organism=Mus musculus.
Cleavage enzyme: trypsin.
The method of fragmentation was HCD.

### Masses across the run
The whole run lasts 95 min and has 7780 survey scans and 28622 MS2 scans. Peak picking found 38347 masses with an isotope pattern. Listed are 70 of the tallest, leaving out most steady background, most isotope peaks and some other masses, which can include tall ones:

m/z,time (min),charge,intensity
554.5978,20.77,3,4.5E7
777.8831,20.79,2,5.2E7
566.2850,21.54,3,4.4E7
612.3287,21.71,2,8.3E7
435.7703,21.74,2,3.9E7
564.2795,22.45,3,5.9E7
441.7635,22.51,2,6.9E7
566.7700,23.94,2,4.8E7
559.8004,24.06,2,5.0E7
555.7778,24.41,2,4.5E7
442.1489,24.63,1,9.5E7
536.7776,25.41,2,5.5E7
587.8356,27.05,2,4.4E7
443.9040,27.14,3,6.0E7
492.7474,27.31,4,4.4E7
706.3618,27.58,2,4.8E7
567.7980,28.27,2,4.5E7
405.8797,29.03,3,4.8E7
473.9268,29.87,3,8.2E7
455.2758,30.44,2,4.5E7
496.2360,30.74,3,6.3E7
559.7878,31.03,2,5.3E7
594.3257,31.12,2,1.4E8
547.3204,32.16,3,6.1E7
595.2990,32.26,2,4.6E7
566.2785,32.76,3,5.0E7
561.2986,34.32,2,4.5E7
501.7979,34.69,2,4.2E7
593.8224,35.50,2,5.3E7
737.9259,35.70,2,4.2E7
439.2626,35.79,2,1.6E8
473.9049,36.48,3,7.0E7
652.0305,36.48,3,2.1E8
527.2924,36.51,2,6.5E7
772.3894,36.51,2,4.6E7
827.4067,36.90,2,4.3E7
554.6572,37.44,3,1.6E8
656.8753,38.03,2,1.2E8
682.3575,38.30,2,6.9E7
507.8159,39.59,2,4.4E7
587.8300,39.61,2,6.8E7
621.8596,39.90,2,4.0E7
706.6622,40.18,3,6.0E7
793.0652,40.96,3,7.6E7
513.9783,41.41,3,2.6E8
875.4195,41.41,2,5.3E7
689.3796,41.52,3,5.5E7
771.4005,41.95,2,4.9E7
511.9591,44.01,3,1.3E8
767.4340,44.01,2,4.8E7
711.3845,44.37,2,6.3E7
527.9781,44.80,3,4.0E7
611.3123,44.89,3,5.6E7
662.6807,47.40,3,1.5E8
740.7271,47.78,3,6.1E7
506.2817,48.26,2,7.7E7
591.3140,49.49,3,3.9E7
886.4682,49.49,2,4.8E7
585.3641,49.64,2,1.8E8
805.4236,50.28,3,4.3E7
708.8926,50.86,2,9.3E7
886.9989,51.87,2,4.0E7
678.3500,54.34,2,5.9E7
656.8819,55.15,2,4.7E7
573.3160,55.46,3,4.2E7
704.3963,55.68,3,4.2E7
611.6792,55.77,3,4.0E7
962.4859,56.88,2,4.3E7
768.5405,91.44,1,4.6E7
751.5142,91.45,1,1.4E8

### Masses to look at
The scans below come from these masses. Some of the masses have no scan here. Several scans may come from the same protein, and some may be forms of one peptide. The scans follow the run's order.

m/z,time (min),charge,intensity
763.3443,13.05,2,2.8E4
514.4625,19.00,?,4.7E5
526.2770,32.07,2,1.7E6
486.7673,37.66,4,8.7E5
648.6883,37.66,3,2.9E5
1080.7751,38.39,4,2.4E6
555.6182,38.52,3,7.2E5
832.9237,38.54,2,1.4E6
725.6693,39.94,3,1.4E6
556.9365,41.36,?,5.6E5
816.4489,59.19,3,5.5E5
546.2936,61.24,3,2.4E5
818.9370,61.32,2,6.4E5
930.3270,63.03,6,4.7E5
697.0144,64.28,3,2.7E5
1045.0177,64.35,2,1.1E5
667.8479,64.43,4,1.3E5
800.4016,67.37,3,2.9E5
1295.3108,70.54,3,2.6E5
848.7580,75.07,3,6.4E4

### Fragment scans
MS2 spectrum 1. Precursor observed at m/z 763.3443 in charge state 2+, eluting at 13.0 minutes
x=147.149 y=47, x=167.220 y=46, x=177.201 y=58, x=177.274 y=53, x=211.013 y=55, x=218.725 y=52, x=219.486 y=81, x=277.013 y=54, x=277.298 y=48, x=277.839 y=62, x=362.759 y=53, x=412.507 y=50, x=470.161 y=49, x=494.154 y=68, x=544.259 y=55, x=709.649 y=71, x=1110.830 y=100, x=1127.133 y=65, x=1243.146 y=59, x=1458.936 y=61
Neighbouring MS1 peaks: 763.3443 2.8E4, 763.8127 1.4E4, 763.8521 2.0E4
Matched peaks: none made
Peptide: none found

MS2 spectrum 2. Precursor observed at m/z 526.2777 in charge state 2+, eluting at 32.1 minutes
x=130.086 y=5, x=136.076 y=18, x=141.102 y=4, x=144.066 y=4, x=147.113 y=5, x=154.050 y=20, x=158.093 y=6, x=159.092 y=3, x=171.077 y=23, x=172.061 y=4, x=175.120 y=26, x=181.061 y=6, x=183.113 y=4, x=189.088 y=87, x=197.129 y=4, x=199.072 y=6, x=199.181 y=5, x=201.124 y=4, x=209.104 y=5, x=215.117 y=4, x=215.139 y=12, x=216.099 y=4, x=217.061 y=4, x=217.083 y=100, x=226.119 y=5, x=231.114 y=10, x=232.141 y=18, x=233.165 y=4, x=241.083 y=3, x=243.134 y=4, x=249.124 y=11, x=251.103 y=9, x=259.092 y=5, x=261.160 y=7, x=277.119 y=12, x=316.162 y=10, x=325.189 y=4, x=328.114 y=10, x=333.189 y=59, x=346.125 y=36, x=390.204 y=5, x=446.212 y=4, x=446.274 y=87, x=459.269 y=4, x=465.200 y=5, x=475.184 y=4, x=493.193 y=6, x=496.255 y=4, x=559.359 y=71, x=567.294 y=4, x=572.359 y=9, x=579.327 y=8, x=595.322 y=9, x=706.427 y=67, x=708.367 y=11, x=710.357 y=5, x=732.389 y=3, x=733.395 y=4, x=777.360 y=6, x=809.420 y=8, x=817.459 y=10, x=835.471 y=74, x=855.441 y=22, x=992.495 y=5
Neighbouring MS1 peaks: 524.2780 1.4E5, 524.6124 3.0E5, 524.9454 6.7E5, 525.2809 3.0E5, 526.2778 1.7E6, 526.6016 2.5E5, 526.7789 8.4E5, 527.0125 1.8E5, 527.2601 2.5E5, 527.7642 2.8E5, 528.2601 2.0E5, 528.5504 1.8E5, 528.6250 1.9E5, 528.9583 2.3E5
Matched peaks: {"y1": 175.12, "y2": 232.14, "y3": 333.19, "y4": 446.27, "y5": 559.36, "y6": 706.43, "y7": 835.47, "b2": 217.08, "b3": 346.13, "b4": 493.19, "y1-NH3": 158.09, "y2-NH3": 215.12, "y3-NH3": 316.16, "y7-H2O": 817.46, "b2-H2O": 199.07, "b3-H2O": 328.11, "b4-H2O": 475.18, "a2": 189.09, "a4": 465.20, "internal IT-H2O": 197.13, "internal IT": 215.14, "internal FL-CO": 233.17, "internal EE-H2O": 241.08, "internal EF-CO": 249.12, "internal EE": 259.09, "internal FL": 261.16, "internal EF": 277.12, "internal EFL": 390.20}
Peptide: SEEFLITGR (confidence 99%)

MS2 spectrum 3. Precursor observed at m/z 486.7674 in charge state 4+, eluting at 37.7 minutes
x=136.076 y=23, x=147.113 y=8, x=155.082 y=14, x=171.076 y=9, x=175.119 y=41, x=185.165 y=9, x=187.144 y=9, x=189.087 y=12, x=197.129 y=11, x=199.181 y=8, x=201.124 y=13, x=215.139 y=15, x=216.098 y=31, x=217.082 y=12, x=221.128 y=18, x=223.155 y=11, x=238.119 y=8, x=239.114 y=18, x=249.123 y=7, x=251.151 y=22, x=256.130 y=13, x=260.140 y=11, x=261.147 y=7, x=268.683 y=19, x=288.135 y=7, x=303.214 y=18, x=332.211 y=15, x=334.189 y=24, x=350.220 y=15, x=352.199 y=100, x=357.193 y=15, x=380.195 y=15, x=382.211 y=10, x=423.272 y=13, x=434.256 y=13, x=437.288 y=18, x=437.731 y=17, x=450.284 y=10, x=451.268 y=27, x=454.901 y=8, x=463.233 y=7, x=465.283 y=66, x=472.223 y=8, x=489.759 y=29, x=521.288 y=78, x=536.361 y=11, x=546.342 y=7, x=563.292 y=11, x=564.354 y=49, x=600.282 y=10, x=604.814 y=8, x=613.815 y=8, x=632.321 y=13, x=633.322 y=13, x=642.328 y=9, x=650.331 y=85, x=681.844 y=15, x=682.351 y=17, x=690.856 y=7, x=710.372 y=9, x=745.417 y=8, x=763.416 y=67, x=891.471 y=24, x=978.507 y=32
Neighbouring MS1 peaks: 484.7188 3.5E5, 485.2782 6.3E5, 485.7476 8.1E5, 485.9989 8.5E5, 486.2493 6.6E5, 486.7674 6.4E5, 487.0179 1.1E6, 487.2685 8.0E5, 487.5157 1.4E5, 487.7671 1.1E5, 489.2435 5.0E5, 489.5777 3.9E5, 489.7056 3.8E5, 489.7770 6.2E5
Matched peaks: {"y1": 175.12, "y2": 303.21, "y3": 434.26, "y4": 521.29, "y4(2+)": 261.15, "y5": 650.33, "y6": 763.42, "y6(2+)": 382.21, "y7": 891.47, "y8": 978.51, "y8(2+)": 489.76, "y9(2+)": 563.29, "y10(2+)": 613.82, "y11(2+)": 642.33, "y12(2+)": 690.86, "b2": 215.14, "b3": 352.20, "b4": 465.28, "b5": 564.35, "y5-H2O": 632.32, "y7-NH3(2+)": 437.73, "y10-H2O(2+)": 604.81, "y11-H2O(2+)": 633.32, "y12-H2O(2+)": 681.84, "b2-H2O": 197.13, "b3-H2O": 334.19, "b5-H2O": 546.34, "a2": 187.14, "a4": 437.29, "internal PG": 155.08, "internal ES-CO": 189.09, "internal SQ": 216.10, "internal ES": 217.08, "internal TF-CO": 221.13, "internal HL-CO": 223.16, "internal PGT-H2O": 238.12, "internal TH": 239.11, "internal TF": 249.12, "internal HL": 251.15, "internal PGT": 256.13, "internal HLV": 350.22, "internal THLV": 451.27, "y12-H2O(2+) isotope": 682.35}
Peptide: ITHLVPGTFSQLESMKR (confidence 99%)

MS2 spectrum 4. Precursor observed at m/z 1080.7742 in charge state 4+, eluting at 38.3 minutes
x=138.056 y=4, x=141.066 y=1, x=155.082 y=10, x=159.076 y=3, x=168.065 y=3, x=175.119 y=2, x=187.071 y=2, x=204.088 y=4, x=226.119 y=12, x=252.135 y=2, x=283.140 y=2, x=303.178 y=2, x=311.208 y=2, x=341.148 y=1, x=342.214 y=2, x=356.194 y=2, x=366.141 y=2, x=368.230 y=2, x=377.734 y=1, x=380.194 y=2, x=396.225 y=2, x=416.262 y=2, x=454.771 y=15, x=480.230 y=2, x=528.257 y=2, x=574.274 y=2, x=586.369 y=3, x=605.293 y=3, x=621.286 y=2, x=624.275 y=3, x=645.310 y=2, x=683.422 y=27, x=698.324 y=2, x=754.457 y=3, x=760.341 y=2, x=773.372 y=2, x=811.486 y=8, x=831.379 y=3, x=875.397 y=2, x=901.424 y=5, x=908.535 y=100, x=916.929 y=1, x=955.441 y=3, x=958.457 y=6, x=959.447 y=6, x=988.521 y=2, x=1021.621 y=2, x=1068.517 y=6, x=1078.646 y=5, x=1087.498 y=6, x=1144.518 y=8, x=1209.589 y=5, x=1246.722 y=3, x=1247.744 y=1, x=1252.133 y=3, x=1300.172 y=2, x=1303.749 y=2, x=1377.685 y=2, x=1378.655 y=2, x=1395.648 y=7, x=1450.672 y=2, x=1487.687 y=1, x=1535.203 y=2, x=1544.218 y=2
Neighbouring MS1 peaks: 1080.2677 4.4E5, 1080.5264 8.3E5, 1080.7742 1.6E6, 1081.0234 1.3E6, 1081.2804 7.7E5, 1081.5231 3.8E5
Matched peaks: none made
Peptide: unassigned

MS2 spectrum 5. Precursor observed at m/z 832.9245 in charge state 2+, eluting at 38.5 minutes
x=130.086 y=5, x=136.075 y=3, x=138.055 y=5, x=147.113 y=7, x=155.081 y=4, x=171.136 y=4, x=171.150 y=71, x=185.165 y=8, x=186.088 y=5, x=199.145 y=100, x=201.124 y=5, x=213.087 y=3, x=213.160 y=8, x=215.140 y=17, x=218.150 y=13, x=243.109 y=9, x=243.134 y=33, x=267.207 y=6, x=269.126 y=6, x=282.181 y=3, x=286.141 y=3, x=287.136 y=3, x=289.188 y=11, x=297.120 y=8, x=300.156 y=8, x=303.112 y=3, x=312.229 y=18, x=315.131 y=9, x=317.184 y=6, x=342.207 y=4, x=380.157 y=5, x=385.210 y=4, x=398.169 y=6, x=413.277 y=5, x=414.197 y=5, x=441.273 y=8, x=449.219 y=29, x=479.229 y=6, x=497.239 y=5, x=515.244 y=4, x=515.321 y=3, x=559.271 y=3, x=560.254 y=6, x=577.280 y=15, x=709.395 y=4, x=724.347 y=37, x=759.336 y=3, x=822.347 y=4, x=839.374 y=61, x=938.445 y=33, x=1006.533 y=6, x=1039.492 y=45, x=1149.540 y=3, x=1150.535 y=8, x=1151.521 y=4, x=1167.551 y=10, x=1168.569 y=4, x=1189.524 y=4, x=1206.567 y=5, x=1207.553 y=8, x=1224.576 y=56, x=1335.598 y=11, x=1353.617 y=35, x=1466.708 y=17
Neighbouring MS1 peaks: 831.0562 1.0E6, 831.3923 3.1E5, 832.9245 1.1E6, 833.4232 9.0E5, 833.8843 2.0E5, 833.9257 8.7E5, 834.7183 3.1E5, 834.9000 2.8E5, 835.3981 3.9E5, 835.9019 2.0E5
Matched peaks: {"y1": 147.11, "y2": 218.15, "y3": 289.19, "y4": 449.22, "y5": 577.28, "y6": 724.35, "y7": 839.37, "y8": 938.45, "y9": 1039.49, "y10": 1167.55, "y11": 1224.58, "y12": 1353.62, "y13": 1466.71, "b2": 199.15, "b3": 312.23, "b4": 441.27, "y1-NH3": 130.09, "y2-NH3": 201.12, "y5-NH3": 560.25, "y7-NH3": 822.35, "y10-H2O": 1149.54, "y10-NH3": 1150.54, "y11-H2O": 1206.57, "y11-NH3": 1207.55, "y12-H2O": 1335.60, "b7-H2O": 709.40, "a2": 171.15, "a4": 413.28, "internal VI-CO": 185.17, "internal GQ": 186.09, "internal VI": 213.16, "internal IE-CO": 215.14, "internal IE": 243.13, "internal GQT-H2O": 269.13, "internal GQT": 287.14, "internal EGQ-H2O": 297.12, "internal IEG": 300.16, "internal C(+57.02)AA": 303.11, "internal EGQ": 315.13}
Peptide: VVIEGQTVDFQC(+57.02)AAK (confidence 99%)

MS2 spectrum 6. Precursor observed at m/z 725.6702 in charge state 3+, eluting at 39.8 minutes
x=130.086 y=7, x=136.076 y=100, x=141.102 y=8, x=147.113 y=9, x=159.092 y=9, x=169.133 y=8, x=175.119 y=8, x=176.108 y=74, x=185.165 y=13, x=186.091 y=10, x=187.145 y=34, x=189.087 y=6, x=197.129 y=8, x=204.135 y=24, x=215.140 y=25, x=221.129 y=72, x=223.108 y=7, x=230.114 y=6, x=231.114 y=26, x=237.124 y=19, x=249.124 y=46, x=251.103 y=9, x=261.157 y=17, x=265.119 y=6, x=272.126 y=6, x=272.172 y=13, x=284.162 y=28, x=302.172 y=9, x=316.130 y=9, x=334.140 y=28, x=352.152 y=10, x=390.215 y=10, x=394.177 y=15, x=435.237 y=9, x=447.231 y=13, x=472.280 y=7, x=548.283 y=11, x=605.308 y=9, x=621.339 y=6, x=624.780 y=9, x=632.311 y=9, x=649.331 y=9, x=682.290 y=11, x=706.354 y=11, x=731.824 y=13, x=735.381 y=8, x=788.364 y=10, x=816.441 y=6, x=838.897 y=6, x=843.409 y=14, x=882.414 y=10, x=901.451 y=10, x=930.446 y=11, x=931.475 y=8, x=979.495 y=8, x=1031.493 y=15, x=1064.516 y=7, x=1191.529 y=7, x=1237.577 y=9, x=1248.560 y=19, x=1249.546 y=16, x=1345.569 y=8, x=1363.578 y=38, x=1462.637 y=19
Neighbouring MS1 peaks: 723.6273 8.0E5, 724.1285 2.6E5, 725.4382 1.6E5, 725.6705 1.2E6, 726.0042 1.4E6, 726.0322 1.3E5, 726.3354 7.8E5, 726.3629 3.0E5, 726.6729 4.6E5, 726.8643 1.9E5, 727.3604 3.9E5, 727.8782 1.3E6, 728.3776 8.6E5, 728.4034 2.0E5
Matched peaks: {"y1": 175.12, "y2": 272.17, "y3": 435.24, "y5": 621.34, "y6": 735.38, "y7": 882.41, "b3": 272.13, "imm Y": 136.08}
Peptide: SSPVC(+57.02)GSGM(+15.99)TSLLM(+15.99)NSVYPR (confidence 75%)

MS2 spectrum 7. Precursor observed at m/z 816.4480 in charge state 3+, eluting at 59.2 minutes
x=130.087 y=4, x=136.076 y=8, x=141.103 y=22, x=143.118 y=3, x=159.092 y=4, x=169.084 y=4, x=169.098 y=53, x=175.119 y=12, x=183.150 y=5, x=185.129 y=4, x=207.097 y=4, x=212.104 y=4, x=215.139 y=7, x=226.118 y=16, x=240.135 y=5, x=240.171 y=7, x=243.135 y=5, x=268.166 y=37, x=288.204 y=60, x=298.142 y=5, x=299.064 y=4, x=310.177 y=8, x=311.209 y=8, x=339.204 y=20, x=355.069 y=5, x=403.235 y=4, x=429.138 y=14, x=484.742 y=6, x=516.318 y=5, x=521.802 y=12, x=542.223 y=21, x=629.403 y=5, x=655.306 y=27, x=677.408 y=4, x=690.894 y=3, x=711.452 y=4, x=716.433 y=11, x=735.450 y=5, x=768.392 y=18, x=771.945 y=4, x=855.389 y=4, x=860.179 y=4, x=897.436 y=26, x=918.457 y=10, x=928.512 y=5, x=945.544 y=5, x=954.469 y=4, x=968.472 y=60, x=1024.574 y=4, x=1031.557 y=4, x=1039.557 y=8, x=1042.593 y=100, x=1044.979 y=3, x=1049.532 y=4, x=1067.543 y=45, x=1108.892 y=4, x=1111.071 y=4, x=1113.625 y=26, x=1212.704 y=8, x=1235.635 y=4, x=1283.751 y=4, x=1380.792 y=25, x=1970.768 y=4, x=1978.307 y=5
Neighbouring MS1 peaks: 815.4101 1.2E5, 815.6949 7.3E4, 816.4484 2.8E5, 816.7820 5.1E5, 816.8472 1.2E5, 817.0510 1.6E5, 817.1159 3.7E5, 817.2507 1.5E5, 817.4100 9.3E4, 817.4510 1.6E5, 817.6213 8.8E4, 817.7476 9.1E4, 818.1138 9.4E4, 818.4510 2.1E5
Matched peaks: {"y1": 175.12, "y2": 288.20, "y3": 403.24, "y4": 516.32, "y5": 629.40, "y6": 716.43, "y8": 945.54, "y9": 1042.59, "y9(2+)": 521.80, "y10": 1113.63, "y11": 1212.70, "y12": 1283.75, "y13": 1380.79, "y13(2+)": 690.89, "b3": 429.14, "b4": 542.22, "b5": 655.31, "b6": 768.39, "b7": 897.44, "b8": 968.47, "b8(2+)": 484.74, "b9": 1067.54, "b11": 1235.64, "y8-NH3": 928.51, "y9-H2O": 1024.57, "b9-H2O": 1049.53, "internal PA-CO": 141.10, "internal PA": 169.10, "internal LE-CO": 215.14, "internal PQ": 226.12, "internal LE": 243.14, "internal AVP": 268.17, "internal AVPA": 339.20}
Peptide: C(+57.02)MHLLLEAVPAVAPQTSILDLR (confidence 99%)

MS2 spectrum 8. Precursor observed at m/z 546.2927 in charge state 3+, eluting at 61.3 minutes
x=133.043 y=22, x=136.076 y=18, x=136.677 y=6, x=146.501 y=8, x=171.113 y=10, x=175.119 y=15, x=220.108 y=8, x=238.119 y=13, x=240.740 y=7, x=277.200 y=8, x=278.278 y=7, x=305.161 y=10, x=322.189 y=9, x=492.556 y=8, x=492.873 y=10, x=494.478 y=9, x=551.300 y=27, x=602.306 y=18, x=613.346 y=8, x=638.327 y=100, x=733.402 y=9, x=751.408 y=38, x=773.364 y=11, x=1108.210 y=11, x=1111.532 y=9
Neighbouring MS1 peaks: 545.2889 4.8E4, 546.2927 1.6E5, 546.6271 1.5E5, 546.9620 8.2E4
Matched peaks: {"y1": 175.12, "y2": 322.19, "y4": 551.30, "y5": 638.33, "y6": 751.41, "b2": 171.11, "b6": 613.35, "b7": 773.36, "y2-NH3": 305.16, "y6-H2O": 733.40, "imm C(cam)": 133.04}
Peptide: LGPTLMC(+57.02)LLSTQFR (confidence 99%)

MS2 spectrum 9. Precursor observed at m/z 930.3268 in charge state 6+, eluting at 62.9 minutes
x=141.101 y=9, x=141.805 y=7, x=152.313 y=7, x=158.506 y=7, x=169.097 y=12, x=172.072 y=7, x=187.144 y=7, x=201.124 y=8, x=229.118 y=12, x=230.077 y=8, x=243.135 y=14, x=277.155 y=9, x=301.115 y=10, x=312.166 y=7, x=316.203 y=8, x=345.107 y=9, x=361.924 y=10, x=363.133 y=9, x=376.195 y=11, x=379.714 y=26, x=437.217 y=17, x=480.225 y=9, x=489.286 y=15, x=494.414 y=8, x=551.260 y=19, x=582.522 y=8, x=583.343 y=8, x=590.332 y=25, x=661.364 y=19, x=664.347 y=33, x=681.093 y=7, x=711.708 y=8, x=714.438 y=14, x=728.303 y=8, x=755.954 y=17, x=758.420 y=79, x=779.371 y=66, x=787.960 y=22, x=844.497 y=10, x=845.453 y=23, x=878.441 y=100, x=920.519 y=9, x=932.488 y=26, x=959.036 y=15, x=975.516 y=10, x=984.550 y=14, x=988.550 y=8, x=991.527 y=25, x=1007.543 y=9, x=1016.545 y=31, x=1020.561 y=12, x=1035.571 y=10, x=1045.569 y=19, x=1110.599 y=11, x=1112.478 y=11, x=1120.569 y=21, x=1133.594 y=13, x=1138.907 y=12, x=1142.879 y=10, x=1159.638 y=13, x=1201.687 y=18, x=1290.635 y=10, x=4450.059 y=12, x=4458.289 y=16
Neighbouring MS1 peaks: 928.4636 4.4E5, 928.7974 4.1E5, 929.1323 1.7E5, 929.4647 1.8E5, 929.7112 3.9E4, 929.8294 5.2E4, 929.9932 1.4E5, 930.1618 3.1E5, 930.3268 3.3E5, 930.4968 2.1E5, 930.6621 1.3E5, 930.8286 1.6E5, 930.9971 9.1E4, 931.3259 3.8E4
Matched peaks: none made
Peptide: no peptide assigned

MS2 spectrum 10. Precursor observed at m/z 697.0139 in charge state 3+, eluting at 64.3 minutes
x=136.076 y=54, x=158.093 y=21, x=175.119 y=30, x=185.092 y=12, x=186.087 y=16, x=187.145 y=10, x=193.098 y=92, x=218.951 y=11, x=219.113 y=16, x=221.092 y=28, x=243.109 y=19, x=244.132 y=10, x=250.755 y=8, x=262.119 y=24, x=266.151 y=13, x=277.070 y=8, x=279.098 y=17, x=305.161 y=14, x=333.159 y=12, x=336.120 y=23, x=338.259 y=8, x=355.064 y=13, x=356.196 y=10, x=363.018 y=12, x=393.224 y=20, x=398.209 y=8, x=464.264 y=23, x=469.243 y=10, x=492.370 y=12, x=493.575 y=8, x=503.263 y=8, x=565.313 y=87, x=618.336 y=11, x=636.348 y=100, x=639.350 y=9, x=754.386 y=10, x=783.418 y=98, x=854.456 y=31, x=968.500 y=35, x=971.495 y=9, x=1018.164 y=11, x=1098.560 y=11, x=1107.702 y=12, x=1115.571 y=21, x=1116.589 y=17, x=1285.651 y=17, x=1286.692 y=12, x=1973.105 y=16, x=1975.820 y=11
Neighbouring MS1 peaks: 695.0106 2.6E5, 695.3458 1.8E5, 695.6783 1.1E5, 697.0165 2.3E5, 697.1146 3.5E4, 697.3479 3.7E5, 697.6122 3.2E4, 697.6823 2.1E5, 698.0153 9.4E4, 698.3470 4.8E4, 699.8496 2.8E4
Matched peaks: {"y1": 175.12, "y3": 393.22, "y4": 464.26, "y5": 565.31, "y6": 636.35, "y7": 783.42, "y8": 854.46, "y9": 968.50, "y10": 1115.57, "y12": 1285.65, "b2": 221.09, "b3": 336.12, "y1-NH3": 158.09, "y2-NH3": 305.16, "y6-H2O": 618.34, "a2": 193.10, "internal PS": 185.09, "internal NA": 186.09, "internal AF": 219.11, "internal NAG": 243.11, "internal ATA": 244.13, "internal FN": 262.12, "internal YD": 279.10, "internal FNA": 333.16, "internal NAGI": 356.20, "internal PSVNA": 469.24, "imm Y": 136.08}
Peptide: GYDPSVNAGIFNAFATAAFR (confidence 99%)

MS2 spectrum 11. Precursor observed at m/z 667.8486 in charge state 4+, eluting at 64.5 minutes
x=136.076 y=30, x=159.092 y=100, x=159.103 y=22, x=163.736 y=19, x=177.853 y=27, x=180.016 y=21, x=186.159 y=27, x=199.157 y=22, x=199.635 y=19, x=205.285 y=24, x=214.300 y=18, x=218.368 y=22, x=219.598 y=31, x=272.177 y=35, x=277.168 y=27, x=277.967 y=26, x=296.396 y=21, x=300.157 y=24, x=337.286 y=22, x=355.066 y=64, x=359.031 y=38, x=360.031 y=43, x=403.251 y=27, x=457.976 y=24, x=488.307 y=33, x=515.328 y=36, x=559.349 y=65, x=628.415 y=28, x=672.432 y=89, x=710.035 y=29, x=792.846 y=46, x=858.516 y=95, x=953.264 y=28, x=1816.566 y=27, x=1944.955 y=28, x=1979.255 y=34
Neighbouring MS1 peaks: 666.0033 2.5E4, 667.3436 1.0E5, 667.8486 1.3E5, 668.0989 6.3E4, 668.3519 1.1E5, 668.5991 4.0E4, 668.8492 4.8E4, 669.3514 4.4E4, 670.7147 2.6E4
Matched peaks: {"y4": 488.31, "y5": 559.35, "y6": 672.43, "y7": 858.52, "b13(2+)": 792.85, "internal LAD": 300.16, "imm W": 159.09}
Peptide: LRLDSNALHC(+57.02)DC(+57.02)EILWLADLLK (confidence 60%)

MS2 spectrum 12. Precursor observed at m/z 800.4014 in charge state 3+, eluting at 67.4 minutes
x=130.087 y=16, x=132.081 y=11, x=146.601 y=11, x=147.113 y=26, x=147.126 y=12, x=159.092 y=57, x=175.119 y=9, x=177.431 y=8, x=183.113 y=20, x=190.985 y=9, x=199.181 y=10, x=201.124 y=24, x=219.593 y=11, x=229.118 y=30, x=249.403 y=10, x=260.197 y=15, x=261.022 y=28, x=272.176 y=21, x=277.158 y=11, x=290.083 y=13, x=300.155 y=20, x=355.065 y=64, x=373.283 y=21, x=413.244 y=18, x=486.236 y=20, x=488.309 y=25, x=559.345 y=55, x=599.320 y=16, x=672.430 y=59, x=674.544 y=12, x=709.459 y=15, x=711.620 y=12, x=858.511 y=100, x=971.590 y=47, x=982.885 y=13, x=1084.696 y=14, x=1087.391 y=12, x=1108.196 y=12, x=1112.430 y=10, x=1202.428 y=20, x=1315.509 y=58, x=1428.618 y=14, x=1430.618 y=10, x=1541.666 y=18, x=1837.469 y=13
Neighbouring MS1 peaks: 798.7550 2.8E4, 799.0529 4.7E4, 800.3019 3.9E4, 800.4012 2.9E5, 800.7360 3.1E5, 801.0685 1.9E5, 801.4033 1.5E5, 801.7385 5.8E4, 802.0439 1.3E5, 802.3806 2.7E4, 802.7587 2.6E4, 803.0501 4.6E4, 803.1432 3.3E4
Matched peaks: {"y1": 147.11, "y2": 260.20, "y3": 373.28, "y4": 488.31, "y5": 559.35, "y6": 672.43, "y7": 858.51, "y8": 971.59, "b2": 229.12, "b11": 1315.51, "b13": 1541.67, "y1-NH3": 130.09, "a2": 201.12, "internal C(+57.02)E": 290.08, "internal LAD": 300.16, "internal LADL": 413.24, "internal WLAD": 486.24, "imm W": 159.09}
Peptide: LDSNALHC(+57.02)DC(+57.02)EILWLADLLK (confidence 99%)

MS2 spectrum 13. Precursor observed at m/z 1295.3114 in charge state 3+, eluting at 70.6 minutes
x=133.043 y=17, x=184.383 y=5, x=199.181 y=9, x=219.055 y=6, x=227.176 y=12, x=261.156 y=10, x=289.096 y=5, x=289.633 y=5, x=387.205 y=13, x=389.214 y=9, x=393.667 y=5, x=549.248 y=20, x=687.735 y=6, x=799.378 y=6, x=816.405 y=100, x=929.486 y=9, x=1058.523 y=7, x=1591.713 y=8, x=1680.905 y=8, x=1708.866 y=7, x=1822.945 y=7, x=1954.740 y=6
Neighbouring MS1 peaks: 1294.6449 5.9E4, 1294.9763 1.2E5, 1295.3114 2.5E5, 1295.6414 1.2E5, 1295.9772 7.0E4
Matched peaks: {"y14(2+)": 816.41, "b2": 261.16, "b3": 389.21, "imm C(cam)": 133.04}
Peptide: LFQTEPLC(+57.02)AIQDAEGTIHEVKAAC(+57.02)REEIQSNAVR (confidence 60%)

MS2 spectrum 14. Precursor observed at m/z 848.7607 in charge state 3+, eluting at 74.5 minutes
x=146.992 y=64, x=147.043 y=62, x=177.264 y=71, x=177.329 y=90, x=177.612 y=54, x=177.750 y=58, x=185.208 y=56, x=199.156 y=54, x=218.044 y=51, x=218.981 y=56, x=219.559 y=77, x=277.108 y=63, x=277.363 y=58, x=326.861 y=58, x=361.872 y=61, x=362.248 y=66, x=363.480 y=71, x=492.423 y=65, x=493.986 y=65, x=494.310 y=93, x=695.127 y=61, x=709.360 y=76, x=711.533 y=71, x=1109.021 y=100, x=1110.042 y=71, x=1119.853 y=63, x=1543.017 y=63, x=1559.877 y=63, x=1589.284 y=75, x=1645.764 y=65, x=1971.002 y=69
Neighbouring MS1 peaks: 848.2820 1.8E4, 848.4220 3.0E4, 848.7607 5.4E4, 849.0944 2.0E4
Matched peaks: none made
Peptide: not identified

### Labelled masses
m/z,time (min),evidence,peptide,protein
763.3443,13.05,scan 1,not assigned,-
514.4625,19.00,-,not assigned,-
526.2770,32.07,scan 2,SEEFLITGR,Timp1
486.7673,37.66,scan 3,ITHLVPGTFSQLESMKR,Pxdn
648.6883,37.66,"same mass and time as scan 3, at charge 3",ITHLVPGTFSQLESMKR,Pxdn
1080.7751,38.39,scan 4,not assigned,-
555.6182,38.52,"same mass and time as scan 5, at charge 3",VVIEGQTVDFQC(+57.02)AAK,Pxdn
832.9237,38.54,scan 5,VVIEGQTVDFQC(+57.02)AAK,Pxdn
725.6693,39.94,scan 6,SSPVC(+57.02)GSGM(+15.99)TSLLM(+15.99)NSVYPR (uncertain),"Pxdn, if the peptide is right"
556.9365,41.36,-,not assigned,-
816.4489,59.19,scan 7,C(+57.02)MHLLLEAVPAVAPQTSILDLR,Pxdn
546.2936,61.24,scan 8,LGPTLMC(+57.02)LLSTQFR,Pxdn
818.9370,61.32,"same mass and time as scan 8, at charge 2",LGPTLMC(+57.02)LLSTQFR,Pxdn
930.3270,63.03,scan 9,not assigned,-
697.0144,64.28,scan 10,GYDPSVNAGIFNAFATAAFR,Pxdn
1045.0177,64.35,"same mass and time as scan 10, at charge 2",GYDPSVNAGIFNAFATAAFR,Pxdn
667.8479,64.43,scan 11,LRLDSNALHC(+57.02)DC(+57.02)EILWLADLLK (uncertain),"Pxdn, if the peptide is right"
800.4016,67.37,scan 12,LDSNALHC(+57.02)DC(+57.02)EILWLADLLK,Pxdn
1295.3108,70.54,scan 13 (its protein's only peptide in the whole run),LFQTEPLC(+57.02)AIQDAEGTIHEVKAAC(+57.02)REEIQSNAVR (uncertain),"Xirp1, if the peptide is right (rests on one peptide)"
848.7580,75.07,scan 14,not assigned,-

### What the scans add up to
- Scans 3, 5, 7, 8, 10 and 12: 6 peptides of Peroxidasin homolog (Pxdn, Q3UQ28). These scans cover residues 46-67, 167-183, 186-205, 440-454, 1049-1068 and 1225-1238 of its 1475 residues. Scans 6 and 11 may belong here too.